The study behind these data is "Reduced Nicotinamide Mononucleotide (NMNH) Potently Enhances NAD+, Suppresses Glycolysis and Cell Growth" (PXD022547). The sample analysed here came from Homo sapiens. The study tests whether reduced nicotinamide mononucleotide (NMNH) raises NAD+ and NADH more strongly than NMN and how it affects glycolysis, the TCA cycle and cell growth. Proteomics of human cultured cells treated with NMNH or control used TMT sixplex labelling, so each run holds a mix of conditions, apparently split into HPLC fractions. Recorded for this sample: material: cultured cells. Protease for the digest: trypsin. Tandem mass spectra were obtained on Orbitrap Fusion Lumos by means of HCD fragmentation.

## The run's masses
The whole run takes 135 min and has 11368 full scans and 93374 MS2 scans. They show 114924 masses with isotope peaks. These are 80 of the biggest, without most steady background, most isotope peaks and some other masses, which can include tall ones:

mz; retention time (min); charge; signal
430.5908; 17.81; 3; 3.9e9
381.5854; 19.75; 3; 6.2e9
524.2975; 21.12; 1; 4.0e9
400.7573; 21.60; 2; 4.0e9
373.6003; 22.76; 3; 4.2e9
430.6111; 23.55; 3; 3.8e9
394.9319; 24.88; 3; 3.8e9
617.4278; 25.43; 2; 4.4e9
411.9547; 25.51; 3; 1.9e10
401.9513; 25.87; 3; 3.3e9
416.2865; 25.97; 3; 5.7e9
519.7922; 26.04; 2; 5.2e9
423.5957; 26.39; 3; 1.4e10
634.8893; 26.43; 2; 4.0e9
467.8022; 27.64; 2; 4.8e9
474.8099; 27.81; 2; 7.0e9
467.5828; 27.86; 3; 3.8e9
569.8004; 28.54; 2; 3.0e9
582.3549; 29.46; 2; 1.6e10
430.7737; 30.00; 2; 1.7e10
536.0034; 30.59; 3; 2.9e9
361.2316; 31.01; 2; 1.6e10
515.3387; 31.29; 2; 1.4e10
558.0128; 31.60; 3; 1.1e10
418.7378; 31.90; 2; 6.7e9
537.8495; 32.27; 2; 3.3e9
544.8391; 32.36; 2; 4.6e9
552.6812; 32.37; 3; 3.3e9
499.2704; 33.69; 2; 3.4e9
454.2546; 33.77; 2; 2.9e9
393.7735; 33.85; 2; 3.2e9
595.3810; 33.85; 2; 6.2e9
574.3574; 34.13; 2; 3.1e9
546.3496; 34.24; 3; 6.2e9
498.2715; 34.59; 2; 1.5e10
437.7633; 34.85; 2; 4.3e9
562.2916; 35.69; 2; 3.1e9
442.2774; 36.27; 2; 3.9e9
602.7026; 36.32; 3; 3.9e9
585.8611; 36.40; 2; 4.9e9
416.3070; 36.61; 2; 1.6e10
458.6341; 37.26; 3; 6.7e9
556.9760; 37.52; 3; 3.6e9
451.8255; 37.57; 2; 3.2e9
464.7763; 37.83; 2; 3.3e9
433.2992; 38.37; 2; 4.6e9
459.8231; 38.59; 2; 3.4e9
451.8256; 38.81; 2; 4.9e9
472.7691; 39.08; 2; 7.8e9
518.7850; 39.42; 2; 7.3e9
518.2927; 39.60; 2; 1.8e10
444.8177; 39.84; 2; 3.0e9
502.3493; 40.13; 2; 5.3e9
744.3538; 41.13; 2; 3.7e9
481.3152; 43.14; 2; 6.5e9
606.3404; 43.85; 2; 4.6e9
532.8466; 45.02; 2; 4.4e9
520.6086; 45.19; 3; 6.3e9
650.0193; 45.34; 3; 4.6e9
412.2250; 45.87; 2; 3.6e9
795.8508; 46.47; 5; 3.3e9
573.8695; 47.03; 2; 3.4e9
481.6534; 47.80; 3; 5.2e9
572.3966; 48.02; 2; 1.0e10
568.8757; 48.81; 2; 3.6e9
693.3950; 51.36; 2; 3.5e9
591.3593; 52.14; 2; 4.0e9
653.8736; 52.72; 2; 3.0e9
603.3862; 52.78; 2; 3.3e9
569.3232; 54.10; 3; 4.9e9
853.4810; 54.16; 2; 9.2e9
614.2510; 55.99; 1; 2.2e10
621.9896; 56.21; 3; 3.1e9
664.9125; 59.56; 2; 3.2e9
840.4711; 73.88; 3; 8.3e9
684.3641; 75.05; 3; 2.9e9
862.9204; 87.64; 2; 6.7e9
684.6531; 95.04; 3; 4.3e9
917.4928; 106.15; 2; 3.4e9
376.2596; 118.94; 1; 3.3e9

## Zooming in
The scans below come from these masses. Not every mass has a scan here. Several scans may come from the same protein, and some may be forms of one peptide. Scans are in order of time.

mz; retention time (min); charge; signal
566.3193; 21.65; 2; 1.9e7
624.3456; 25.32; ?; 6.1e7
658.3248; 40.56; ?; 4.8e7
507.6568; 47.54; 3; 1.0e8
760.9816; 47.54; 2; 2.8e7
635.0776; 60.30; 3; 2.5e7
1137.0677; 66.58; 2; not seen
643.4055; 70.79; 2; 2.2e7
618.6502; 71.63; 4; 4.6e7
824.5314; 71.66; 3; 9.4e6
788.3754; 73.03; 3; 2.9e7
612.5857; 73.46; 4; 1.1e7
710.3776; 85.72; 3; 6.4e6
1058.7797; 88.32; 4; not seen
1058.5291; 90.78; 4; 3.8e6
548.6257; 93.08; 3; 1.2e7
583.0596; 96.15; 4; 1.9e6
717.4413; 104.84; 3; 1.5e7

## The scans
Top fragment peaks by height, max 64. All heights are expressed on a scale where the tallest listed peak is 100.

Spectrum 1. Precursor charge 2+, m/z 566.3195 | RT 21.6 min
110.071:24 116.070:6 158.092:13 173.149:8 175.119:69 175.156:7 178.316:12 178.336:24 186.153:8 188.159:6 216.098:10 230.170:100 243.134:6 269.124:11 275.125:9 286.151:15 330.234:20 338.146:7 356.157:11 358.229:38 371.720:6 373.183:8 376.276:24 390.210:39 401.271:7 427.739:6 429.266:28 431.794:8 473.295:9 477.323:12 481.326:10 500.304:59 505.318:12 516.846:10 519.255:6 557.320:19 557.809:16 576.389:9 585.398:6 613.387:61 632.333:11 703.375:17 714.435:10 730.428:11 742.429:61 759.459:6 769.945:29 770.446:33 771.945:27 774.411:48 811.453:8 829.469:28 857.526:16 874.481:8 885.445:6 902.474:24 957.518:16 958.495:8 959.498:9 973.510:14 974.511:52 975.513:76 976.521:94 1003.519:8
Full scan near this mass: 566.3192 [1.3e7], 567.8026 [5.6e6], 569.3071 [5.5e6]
Interpretation: (+229.16)-QAALESQR
ID confidence: secure
Close rivals: none
Peak identities:
| m/z | ion |
|---|---|
| 175.119 | y1 |
| 390.210 | y3 |
| 519.255 | y4 |
| 632.333 | y5 |
| 703.375 | y6 |
| 774.411 | y7 |
| 358.229 | b1 |
| 429.266 | b2 |
| 500.304 | b3 |
| 613.387 | b4 |
| 742.429 | b5 |
| 829.469 | b6 |
| 957.518 | b7 |
| 158.092 | y1-NH3 |
| 286.151 | y2-NH3 |
| 373.183 | y3-NH3 |
| 811.453 | b6-H2O |
| 330.234 | a1 |
| 401.271 | a2 |
| 714.435 | a5 |
| 557.320 | precursor-H2O++ |
| 557.809 | precursor-NH3++ |
| 216.098 | int(SQ) |
| 243.134 | int(LE) |
| 230.170 | intact tag |

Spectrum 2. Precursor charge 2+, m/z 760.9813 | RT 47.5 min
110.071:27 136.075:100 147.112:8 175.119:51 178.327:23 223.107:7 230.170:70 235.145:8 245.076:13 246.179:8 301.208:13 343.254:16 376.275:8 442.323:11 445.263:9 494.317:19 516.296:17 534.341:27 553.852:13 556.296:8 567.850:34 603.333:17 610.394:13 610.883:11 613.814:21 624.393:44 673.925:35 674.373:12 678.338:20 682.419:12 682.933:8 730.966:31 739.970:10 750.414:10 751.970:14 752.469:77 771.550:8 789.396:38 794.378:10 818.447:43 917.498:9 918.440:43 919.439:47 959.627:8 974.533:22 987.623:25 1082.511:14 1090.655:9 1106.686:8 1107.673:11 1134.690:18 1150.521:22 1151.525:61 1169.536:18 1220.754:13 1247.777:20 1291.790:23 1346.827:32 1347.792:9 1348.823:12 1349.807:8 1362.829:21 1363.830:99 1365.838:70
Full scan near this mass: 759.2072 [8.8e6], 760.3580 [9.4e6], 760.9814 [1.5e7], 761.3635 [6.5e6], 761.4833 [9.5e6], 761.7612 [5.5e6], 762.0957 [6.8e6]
Interpretation: (+229.16)-ALK(+229.16)SEFLVR
ID confidence: secure
Close rivals: none
Peak identities:
| m/z | ion |
|---|---|
| 175.119 | y1 |
| 534.341 | y4 |
| 750.414 | y6 |
| 1107.673 | y7 |
| 1220.754 | y8 |
| 610.883 | y8++ |
| 301.208 | b1 |
| 771.550 | b3 |
| 987.623 | b5 |
| 494.317 | b5++ |
| 1134.690 | b6 |
| 567.850 | b6++ |
| 1247.777 | b7 |
| 624.393 | b7++ |
| 673.925 | b8++ |
| 1090.655 | y7-NH3 |
| 959.627 | a5 |
| 751.970 | precursor-H2O++ |
| 752.469 | precursor-NH3++ |
| 230.170 | intact tag |

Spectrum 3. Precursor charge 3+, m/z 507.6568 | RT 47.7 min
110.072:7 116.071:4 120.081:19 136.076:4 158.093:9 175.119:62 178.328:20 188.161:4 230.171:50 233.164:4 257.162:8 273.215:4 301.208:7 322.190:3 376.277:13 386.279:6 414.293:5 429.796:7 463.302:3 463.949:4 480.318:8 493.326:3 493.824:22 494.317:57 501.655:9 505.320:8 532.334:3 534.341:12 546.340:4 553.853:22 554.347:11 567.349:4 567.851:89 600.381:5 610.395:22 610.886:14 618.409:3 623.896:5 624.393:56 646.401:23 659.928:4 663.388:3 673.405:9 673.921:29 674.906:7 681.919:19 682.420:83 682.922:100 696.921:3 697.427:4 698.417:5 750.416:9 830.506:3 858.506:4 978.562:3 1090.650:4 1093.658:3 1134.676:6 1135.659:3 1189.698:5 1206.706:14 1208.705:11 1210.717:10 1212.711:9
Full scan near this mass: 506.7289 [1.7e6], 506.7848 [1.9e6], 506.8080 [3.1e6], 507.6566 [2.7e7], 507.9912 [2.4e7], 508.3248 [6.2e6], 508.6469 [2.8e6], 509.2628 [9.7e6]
Same neutral mass as scan 2, at another charge and at about the same time. Recurring here: that scan's b5++, b6++, b7++, b8++, y1, y4, y6 and y8++.
Interpretation: (+229.16)-ALK(+229.16)SEFLVR
ID confidence: secure
Close rivals: none
Peak identities:
| m/z | ion |
|---|---|
| 175.119 | y1 |
| 534.341 | y4 |
| 663.388 | y5 |
| 750.416 | y6 |
| 554.347 | y7++ |
| 610.886 | y8++ |
| 301.208 | b1 |
| 414.293 | b2 |
| 386.279 | b3++ |
| 429.796 | b4++ |
| 494.317 | b5++ |
| 567.851 | b6++ |
| 624.393 | b7++ |
| 673.921 | b8++ |
| 158.093 | y1-NH3 |
| 257.162 | y2-NH3 |
| 1090.650 | y7-NH3 |
| 273.215 | a1 |
| 501.655 | precursor-H2O+++ |
| 120.081 | Imm-F |
| 230.171 | intact tag |

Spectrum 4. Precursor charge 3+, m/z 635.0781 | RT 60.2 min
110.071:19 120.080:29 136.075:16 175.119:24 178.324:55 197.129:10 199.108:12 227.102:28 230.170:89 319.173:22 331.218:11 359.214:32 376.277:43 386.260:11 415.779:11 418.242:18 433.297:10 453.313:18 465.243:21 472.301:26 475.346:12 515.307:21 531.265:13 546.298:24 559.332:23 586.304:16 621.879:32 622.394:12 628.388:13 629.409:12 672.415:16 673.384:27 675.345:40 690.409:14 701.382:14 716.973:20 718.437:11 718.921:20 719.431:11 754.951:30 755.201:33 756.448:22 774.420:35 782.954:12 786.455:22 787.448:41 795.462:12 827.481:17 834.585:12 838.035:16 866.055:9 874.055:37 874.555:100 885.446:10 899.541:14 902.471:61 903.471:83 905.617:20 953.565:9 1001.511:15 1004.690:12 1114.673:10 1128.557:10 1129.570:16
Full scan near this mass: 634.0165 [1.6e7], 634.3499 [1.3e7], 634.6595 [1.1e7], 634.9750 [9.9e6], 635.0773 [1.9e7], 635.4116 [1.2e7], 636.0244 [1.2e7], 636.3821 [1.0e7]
Interpretation: (+229.16)-EISNLLVATK(+229.16)K(+229.16)
ID confidence: secure
Close rivals: none
Peak identities:
| m/z | ion |
|---|---|
| 376.277 | y1 |
| 834.585 | y3 |
| 905.617 | y4 |
| 453.313 | y4++ |
| 1004.690 | y5 |
| 359.214 | b1 |
| 472.301 | b2 |
| 559.332 | b3 |
| 673.384 | b4 |
| 786.455 | b5 |
| 899.541 | b6 |
| 331.218 | a1 |
| 629.409 | precursor-NH3+++ |
| 230.170 | intact tag |
Probably co-isolated: (+229.16)-ELSLDDPEVEQVSGR, 3+, precursor 634.66. Ions: y1 175.119, y3 319.173, y4 418.242, y5 546.298, b4 672.415, y6 675.345, b5 787.448, b6 902.471

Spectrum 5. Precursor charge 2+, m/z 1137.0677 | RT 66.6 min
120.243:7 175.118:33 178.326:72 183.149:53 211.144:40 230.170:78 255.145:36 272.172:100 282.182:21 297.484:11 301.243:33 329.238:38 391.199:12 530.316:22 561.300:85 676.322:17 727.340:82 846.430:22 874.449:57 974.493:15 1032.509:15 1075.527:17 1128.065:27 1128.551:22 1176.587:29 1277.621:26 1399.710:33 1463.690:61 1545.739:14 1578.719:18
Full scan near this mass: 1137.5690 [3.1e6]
Interpretation: (+229.16)-VSNTQDASVSIVDYYEPR isolated at M+1
ID confidence: probable
Close rivals: none
Peak identities:
| m/z | ion |
|---|---|
| 175.118 | y1 |
| 272.172 | y2 |
| 727.340 | y5 |
| 329.238 | b1 |
| 530.316 | b3 |
| 874.449 | b6 |
| 1032.509 | b8 |
| 255.145 | y2-NH3 |
| 301.243 | a1 |
| 230.170 | intact tag |

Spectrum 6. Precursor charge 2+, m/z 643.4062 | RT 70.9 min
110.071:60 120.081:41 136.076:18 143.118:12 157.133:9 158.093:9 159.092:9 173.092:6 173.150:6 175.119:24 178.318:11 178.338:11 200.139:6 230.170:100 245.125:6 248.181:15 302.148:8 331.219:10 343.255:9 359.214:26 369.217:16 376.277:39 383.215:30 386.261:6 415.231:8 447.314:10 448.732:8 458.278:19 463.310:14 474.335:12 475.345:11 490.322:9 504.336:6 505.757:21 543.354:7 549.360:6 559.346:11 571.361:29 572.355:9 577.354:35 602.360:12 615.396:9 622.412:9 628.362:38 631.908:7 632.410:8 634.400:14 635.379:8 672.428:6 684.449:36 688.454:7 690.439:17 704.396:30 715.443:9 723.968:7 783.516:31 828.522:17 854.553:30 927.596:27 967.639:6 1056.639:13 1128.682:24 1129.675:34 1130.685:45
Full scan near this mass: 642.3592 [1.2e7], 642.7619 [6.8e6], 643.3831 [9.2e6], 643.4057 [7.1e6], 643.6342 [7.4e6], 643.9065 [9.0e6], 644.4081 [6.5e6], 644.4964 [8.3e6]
Interpretation: (+229.16)-EVLLVALGSR
ID confidence: secure
Close rivals: none
Peak identities:
| m/z | ion |
|---|---|
| 175.119 | y1 |
| 602.360 | y6 |
| 715.443 | y7 |
| 828.522 | y8 |
| 927.596 | y9 |
| 359.214 | b1 |
| 458.278 | b2 |
| 571.361 | b3 |
| 684.449 | b4 |
| 783.516 | b5 |
| 854.553 | b6 |
| 967.639 | b7 |
| 158.093 | y1-NH3 |
| 245.125 | y2-NH3 |
| 302.148 | y3-NH3 |
| 415.231 | y4-NH3 |
| 331.219 | a1 |
| 634.400 | precursor-H2O++ |
| 230.170 | intact tag |

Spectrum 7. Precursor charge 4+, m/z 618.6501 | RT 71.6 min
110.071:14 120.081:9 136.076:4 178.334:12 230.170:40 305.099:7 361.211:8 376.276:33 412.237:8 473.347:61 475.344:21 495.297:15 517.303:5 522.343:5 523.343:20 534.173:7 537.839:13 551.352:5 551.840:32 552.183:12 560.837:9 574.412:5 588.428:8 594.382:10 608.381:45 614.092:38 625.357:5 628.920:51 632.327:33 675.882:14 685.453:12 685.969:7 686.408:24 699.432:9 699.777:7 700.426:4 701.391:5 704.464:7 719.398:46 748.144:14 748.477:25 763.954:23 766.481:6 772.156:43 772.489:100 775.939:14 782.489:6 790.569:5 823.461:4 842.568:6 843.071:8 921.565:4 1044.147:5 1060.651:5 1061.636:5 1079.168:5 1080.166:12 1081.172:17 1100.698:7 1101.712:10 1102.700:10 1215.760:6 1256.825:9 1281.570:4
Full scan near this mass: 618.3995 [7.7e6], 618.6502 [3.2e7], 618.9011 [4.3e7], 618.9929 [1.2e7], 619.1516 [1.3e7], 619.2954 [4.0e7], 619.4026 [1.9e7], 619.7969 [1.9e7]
Interpretation: (+229.16)-MGVDK(+229.16)IIPVDK(+229.16)LVK(+229.16)
ID confidence: secure
Close rivals: none
Peak identities:
| m/z | ion |
|---|---|
| 376.276 | y1 |
| 475.344 | y2 |
| 588.428 | y3 |
| 473.347 | y4++ |
| 1256.825 | y7 |
| 628.920 | y7++ |
| 614.092 | y10+++ |
| 704.464 | y13+++ |
| 361.211 | b1 |
| 517.303 | b3 |
| 632.327 | b4 |
| 495.297 | b5++ |
| 551.840 | b6++ |
| 1215.760 | b7 |
| 608.381 | b7++ |
| 763.954 | b10++ |
| 522.343 | y5-NH3++ |
| 230.170 | intact tag |

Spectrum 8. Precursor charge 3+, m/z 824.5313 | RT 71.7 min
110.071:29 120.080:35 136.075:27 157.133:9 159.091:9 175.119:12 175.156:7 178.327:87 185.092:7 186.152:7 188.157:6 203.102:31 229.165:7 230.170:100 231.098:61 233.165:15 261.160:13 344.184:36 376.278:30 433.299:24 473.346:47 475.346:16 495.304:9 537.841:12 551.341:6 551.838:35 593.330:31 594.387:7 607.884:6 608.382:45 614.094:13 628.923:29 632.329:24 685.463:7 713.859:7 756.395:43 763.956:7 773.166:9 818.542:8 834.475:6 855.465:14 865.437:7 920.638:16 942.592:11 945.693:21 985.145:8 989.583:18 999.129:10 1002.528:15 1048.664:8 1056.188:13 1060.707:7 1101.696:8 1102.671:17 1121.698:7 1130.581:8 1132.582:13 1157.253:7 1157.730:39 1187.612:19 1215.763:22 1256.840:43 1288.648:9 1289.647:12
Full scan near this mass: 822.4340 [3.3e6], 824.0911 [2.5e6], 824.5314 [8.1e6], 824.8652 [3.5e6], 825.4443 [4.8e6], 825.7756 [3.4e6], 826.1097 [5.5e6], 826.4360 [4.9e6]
The same neutral mass as scan 7, in a different charge state and at about the same time. Recurring here: scan 7's b7, b7++, b10++, y1, y2, y4++, y7 and y7++.
Interpretation: (+229.16)-MGVDK(+229.16)IIPVDK(+229.16)LVK(+229.16)
ID confidence: secure
Close rivals: none
Peak identities:
| m/z | ion |
|---|---|
| 376.278 | y1 |
| 475.346 | y2 |
| 945.693 | y4 |
| 473.346 | y4++ |
| 1060.707 | y5 |
| 1256.840 | y7 |
| 628.923 | y7++ |
| 685.463 | y8++ |
| 920.638 | y10++ |
| 1056.188 | y13++ |
| 632.329 | b4 |
| 989.583 | b5 |
| 495.304 | b5++ |
| 1102.671 | b6 |
| 551.838 | b6++ |
| 1215.763 | b7 |
| 608.382 | b7++ |
| 763.956 | b10++ |
| 942.592 | b11++ |
| 999.129 | b12++ |
| 1048.664 | b13++ |
| 818.542 | precursor-H2O+++ |
| 230.170 | intact tag |

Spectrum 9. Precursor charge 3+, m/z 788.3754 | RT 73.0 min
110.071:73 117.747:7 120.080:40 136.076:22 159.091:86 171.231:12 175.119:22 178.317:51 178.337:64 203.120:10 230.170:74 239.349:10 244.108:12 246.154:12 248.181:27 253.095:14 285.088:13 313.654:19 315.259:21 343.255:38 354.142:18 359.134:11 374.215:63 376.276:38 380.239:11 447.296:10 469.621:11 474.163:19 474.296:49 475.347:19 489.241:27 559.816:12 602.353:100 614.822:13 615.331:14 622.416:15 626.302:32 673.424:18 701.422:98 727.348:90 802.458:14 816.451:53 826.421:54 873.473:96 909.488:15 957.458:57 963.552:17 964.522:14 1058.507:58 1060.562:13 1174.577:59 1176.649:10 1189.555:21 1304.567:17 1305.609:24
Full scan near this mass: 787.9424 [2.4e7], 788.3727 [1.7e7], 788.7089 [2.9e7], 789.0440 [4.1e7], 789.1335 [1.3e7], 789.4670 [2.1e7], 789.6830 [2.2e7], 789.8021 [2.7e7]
Interpretation: (+229.16)-IMQVN(+0.98)GWDMTMVTHDQAR
ID confidence: secure
Close rivals: none
Peak identities:
| m/z | ion |
|---|---|
| 175.119 | y1 |
| 246.154 | y2 |
| 374.215 | y3 |
| 489.241 | y4 |
| 626.302 | y5 |
| 313.654 | y5++ |
| 727.348 | y6 |
| 826.421 | y7 |
| 957.458 | y8 |
| 1058.507 | y9 |
| 1189.555 | y10 |
| 1304.567 | y11 |
| 343.255 | b1 |
| 474.296 | b2 |
| 602.353 | b3 |
| 701.422 | b4 |
| 816.451 | b5 |
| 873.473 | b6 |
| 1174.577 | b8 |
| 1305.609 | b9 |
| 315.259 | a1 |
| 673.424 | a4 |
| 244.108 | int(GW) |
| 253.095 | int(HD) |
| 354.142 | int(THD) |
| 359.134 | int(N(+0.98)GW) |
| 474.163 | int(N(+0.98)GWD) |
| 110.071 | Imm-H |
| 159.091 | Imm-W |
| 230.170 | intact tag |

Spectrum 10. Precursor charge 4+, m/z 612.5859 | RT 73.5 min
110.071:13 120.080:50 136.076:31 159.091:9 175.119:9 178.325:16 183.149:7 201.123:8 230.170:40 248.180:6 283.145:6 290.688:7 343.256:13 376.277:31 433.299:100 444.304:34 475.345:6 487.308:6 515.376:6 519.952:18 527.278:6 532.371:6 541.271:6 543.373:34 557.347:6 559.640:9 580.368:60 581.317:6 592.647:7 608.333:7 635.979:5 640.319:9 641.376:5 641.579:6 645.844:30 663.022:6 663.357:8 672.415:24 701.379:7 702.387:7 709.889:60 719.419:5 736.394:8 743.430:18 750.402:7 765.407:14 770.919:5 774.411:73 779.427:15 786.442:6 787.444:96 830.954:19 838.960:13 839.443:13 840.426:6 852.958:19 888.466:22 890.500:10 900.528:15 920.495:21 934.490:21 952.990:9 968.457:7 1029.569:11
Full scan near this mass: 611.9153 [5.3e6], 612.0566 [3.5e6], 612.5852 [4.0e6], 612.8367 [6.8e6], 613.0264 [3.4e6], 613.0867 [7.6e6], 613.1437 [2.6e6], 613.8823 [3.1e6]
Interpretation: LTVEDLEK(+229.16)ERDFYFGK(+229.16)
ID confidence: probable
Close rivals: none
Peak identities:
| m/z | ion |
|---|---|
| 376.277 | y1 |
| 433.299 | y2 |
| 580.368 | y3 |
| 290.688 | y3++ |
| 743.430 | y4 |
| 890.500 | y5 |
| 581.317 | y7++ |
| 645.844 | y8++ |
| 779.427 | b11++ |
| 519.952 | b11+++ |
| 852.958 | b12++ |
| 934.490 | b13++ |
| 608.333 | precursor-NH3++++ |
| 120.080 | Imm-F |
| 136.076 | Imm-Y |
| 230.170 | intact tag |

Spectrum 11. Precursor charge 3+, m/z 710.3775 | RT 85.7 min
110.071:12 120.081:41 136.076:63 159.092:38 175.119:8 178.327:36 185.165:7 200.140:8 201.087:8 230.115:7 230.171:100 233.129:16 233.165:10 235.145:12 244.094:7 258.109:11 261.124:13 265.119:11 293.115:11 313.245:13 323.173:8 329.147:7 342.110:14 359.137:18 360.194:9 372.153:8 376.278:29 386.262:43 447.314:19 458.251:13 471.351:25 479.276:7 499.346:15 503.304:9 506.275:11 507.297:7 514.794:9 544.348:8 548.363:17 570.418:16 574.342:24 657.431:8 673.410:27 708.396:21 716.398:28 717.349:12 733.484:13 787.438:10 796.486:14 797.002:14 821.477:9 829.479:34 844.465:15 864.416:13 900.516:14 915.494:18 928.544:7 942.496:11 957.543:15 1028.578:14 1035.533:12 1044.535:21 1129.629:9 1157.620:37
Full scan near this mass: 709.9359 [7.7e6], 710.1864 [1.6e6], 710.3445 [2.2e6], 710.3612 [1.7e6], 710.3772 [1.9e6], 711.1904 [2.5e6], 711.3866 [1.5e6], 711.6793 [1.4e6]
Interpretation: no confident match

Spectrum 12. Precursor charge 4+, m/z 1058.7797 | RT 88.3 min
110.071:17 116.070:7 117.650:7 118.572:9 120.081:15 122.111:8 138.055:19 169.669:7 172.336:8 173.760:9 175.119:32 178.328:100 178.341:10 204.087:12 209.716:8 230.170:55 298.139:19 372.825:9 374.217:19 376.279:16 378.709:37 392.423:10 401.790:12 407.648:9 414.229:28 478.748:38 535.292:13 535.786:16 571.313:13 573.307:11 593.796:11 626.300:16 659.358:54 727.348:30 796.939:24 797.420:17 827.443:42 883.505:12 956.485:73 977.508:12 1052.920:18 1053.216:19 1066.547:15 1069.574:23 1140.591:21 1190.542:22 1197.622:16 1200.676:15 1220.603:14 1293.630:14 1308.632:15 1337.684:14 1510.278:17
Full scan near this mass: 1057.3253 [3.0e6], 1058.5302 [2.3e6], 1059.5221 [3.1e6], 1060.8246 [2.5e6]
Interpretation: (+229.16)-VSEGGPAEIAGLQIGDK(+229.16)IM(+15.99)QVN(+0.98)GWDMTMVTHDQAR isolated at M+2
ID confidence: favoured
Close rivals: (+229.16)-VSEGGPAEIAGLQIGDK(+229.16)IM(+15.99)Q(+0.98)VNGWDMTMVTHDQAR isolated at M+2 (outside chance); (+229.16)-VSEGGPAEIAGLQ(+0.98)IGDK(+229.16)IM(+15.99)QVNGWDMTMVTHDQAR isolated at M+2 (outside chance)
Peak identities (top candidate):
| m/z | ion |
|---|---|
| 175.119 | y1 |
| 374.217 | y3 |
| 626.300 | y5 |
| 727.348 | y6 |
| 659.358 | b5 |
| 827.443 | b7 |
| 956.485 | b8 |
| 1069.574 | b9 |
| 1140.591 | b10 |
| 1197.622 | b11 |
| 298.139 | int(PAE) |
| 110.071 | Imm-H |
| 230.170 | intact tag |

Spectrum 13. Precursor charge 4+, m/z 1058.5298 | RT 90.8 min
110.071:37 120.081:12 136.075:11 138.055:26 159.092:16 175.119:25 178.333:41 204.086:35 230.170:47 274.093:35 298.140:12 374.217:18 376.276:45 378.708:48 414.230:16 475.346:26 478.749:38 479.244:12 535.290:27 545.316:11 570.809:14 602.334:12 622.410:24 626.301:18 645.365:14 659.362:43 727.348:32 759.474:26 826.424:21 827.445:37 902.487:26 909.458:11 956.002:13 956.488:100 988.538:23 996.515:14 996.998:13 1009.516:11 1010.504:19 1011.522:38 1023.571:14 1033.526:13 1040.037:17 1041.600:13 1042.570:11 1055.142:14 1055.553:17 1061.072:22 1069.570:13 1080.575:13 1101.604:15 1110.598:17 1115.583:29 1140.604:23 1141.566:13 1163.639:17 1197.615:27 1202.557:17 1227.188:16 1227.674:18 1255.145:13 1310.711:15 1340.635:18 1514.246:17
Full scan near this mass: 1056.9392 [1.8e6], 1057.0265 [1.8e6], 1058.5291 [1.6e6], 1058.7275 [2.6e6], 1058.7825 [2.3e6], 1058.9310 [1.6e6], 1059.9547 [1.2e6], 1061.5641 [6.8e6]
Interpretation: (+229.16)-VSEGGPAEIAGLQIGDK(+229.16)IMQVN(+0.98)GWDM(+15.99)TMVTHDQAR isolated at M+1
ID confidence: uncertain
Close rivals: (+229.16)-VSEGGPAEIAGLQ(+0.98)IGDK(+229.16)IMQVNGWDM(+15.99)TMVTHDQAR isolated at M+1 (outside chance); (+229.16)-VSEGGPAEIAGLQIGDK(+229.16)IMQ(+0.98)VNGWDM(+15.99)TMVTHDQAR isolated at M+1 (outside chance)
Peak identities (top candidate):
| m/z | ion |
|---|---|
| 175.119 | y1 |
| 374.217 | y3 |
| 626.301 | y5 |
| 727.348 | y6 |
| 826.424 | y7 |
| 545.316 | b3 |
| 602.334 | b4 |
| 659.362 | b5 |
| 827.445 | b7 |
| 956.488 | b8 |
| 1069.570 | b9 |
| 1140.604 | b10 |
| 1197.615 | b11 |
| 1310.711 | b12 |
| 1227.188 | b20++ |
| 298.140 | int(PAE) |
| 110.071 | Imm-H |
| 159.092 | Imm-W |
| 230.170 | intact tag |

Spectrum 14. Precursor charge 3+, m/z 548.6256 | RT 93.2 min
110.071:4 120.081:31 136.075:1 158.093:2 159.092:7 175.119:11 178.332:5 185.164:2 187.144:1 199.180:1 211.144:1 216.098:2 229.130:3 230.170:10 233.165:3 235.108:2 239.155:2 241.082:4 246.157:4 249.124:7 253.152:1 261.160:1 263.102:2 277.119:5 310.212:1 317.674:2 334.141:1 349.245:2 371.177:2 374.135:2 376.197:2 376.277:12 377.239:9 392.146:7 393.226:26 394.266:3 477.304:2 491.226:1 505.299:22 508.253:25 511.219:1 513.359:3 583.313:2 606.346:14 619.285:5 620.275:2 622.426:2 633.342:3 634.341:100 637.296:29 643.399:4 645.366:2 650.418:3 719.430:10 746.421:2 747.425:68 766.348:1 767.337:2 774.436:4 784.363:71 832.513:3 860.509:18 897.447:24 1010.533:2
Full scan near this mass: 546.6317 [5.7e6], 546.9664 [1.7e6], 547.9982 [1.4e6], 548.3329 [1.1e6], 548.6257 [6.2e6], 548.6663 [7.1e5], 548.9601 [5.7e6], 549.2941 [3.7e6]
Interpretation: (+229.16)-FQELIFEDFAR
ID confidence: secure
Close rivals: none
Peak identities:
| m/z | ion |
|---|---|
| 175.119 | y1 |
| 246.157 | y2 |
| 393.226 | y3 |
| 508.253 | y4 |
| 637.296 | y5 |
| 784.363 | y6 |
| 897.447 | y7 |
| 1010.533 | y8 |
| 377.239 | b1 |
| 505.299 | b2 |
| 634.341 | b3 |
| 747.425 | b4 |
| 860.509 | b5 |
| 158.093 | y1-NH3 |
| 229.130 | y2-NH3 |
| 376.197 | y3-NH3 |
| 491.226 | y4-NH3 |
| 619.285 | y5-H2O |
| 766.348 | y6-H2O |
| 767.337 | y6-NH3 |
| 349.245 | a1 |
| 477.304 | a2 |
| 606.346 | a3 |
| 719.430 | a4 |
| 832.513 | a5 |
| 233.165 | int(IF-CO) |
| 235.108 | int(DF-CO) |
| 249.124 | int(FE-CO) |
| 261.160 | int(IF) |
| 263.102 | int(DF) |
| 277.119 | int(FE) |
| 334.141 | int(DFA) |
| 374.135 | int(FED-H2O) |
| 392.146 | int(FED) |
| 120.081 | Imm-F |
| 230.170 | intact tag |

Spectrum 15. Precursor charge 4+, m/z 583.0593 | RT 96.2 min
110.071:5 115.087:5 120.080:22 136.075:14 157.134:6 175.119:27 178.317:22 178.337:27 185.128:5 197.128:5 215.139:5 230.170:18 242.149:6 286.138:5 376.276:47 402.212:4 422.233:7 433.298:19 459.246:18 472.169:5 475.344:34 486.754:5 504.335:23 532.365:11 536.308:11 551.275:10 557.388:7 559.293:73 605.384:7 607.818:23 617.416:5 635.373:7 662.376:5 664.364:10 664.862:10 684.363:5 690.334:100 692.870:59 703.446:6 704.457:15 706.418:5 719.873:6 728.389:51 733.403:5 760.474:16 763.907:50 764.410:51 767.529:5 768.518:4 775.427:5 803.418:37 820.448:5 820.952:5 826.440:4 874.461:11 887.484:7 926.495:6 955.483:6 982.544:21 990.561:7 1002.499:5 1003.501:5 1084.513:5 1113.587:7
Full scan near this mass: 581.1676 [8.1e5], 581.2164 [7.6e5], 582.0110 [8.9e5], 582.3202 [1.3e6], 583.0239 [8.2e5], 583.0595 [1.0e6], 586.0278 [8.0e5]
Interpretation: (+229.16)-VDDMLAAGLLEELRDFHR
ID confidence: secure
Close rivals: none
Peak identities:
| m/z | ion |
|---|---|
| 175.119 | y1 |
| 459.246 | y3 |
| 422.233 | y6++ |
| 486.754 | y7++ |
| 551.275 | y8++ |
| 607.818 | y9++ |
| 664.364 | y10++ |
| 692.870 | y11++ |
| 728.389 | y12++ |
| 763.907 | y13++ |
| 820.448 | y14++ |
| 559.293 | b3 |
| 690.334 | b4 |
| 803.418 | b5 |
| 874.461 | b6 |
| 826.440 | y6-NH3 |
| 955.483 | y7-NH3 |
| 1084.513 | y8-NH3 |
| 684.363 | y11-NH3++ |
| 719.873 | y12-NH3++ |
| 775.427 | a5 |
| 157.134 | int(LA-CO) |
| 185.128 | int(LA) |
| 242.149 | int(AGL) |
| 110.071 | Imm-H |
| 120.080 | Imm-F |
| 230.170 | intact tag |
| 664.862 | y10++ iso1 |
| 764.410 | y13++ iso1 |
| 820.952 | y14++ iso1 |

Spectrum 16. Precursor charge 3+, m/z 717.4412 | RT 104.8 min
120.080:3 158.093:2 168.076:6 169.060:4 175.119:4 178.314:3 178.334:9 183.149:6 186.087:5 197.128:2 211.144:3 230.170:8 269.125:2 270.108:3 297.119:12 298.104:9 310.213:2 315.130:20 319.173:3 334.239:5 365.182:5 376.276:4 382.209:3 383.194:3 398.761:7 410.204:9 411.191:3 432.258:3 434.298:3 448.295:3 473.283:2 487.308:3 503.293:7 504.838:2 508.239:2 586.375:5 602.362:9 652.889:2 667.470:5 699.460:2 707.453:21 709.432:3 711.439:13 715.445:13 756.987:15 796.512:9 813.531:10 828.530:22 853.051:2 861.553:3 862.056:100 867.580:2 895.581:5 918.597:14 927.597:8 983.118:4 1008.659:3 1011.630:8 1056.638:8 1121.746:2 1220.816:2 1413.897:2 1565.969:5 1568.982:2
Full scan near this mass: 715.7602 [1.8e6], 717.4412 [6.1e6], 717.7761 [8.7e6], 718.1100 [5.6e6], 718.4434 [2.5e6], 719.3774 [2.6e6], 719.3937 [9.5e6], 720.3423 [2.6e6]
Relative to scan 6, this peptide measures about 864.50 Da heavier. Recurring here: scan 6's y1, y6, y7, y8 and y9.
Interpretation: QGELPLVK(+229.16)EVLLVALGSR
ID confidence: secure
Close rivals: none
Peak identities:
| m/z | ion |
|---|---|
| 175.119 | y1 |
| 319.173 | y3 |
| 432.258 | y4 |
| 503.293 | y5 |
| 602.362 | y6 |
| 715.445 | y7 |
| 828.530 | y8 |
| 927.597 | y9 |
| 1056.638 | y10 |
| 1413.897 | y11 |
| 707.453 | y11++ |
| 756.987 | y12++ |
| 813.531 | y13++ |
| 862.056 | y14++ |
| 918.597 | y15++ |
| 983.118 | y16++ |
| 1011.630 | y17++ |
| 186.087 | b2 |
| 315.130 | b3 |
| 853.051 | y14-H2O++ |
| 168.076 | b2-H2O |
| 169.060 | b2-NH3 |
| 297.119 | b3-H2O |
| 298.104 | b3-NH3 |
| 410.204 | b4-H2O |
| 411.191 | b4-NH3 |
| 508.239 | b5-NH3 |
| 652.889 | b10-H2O++ |
| 709.432 | b11-H2O++ |
| 158.093 | a2 |
| 711.439 | precursor-H2O+++ |
| 183.149 | int(LP-CO) |
| 211.144 | int(LP) |
| 310.213 | int(PLV) |
| 487.308 | int(K(+229.16)E) |
| 586.375 | int(VK(+229.16)E) |
| 667.470 | int(PLVK(+229.16)) |
| 699.460 | int(LVK(+229.16)E) |
| 796.512 | int(PLVK(+229.16)E) |
| 895.581 | int(PLVK(+229.16)EV) |
| 230.170 | intact tag |

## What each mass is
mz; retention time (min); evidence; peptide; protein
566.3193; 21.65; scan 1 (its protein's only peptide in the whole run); (+229.16)-QAALESQR; RBSN (rests on one peptide)
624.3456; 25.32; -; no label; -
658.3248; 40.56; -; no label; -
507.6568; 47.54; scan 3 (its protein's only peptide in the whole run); (+229.16)-ALK(+229.16)SEFLVR; PURB (or a close relative) (rests on one peptide)
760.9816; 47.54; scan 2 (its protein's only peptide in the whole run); (+229.16)-ALK(+229.16)SEFLVR; PURB (or a close relative) (rests on one peptide)
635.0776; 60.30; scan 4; (+229.16)-EISNLLVATK(+229.16)K(+229.16); JAK1
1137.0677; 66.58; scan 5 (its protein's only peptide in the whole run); (+229.16)-VSNTQDASVSIVDYYEPR isolated at M+1; CD109 (rests on one peptide)
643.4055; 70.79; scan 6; (+229.16)-EVLLVALGSR; CPSF1
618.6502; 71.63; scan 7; (+229.16)-MGVDK(+229.16)IIPVDK(+229.16)LVK(+229.16); MAPRE1
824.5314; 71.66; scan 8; (+229.16)-MGVDK(+229.16)IIPVDK(+229.16)LVK(+229.16); MAPRE1
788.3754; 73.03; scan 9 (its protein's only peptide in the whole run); (+229.16)-IMQVN(+0.98)GWDMTMVTHDQAR; TAX1BP3 (rests on one peptide)
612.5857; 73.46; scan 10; LTVEDLEK(+229.16)ERDFYFGK(+229.16); MAPRE1
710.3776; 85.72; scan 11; no label; -
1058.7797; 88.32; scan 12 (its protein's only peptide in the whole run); (+229.16)-VSEGGPAEIAGLQIGDK(+229.16)IM(+15.99)QVN(+0.98)GWDMTMVTHDQAR isolated at M+2 (uncertain); TAX1BP3, if the peptide is right (rests on one peptide)
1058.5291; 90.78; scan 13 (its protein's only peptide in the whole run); (+229.16)-VSEGGPAEIAGLQIGDK(+229.16)IMQVN(+0.98)GWDM(+15.99)TMVTHDQAR isolated at M+1 (uncertain); TAX1BP3 (rests on one peptide)
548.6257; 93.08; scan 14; (+229.16)-FQELIFEDFAR; NIBAN2
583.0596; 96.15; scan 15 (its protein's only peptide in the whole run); (+229.16)-VDDMLAAGLLEELRDFHR; TRIT1 (rests on one peptide)
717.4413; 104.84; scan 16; QGELPLVK(+229.16)EVLLVALGSR; CPSF1

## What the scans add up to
- Scans 6 and 16: 2 peptides of Cleavage and polyadenylation specificity factor subunit 1 (CPSF1, Q10570). These scans cover residues 840-857 of its 1443 residues.
- Scans 7, 8 and 10: 2 peptides of Microtubule-associated protein RP/EB family member 1 (MAPRE1, Q15691). These scans cover residues 85-98 and 205-220 of its 268 residues.
- Scans 9 and 13: 2 peptides of Tax1-binding protein 3 (TAX1BP3, O14907). These scans cover residues 60-94 of its 124 residues. Scan 12 may belong here too.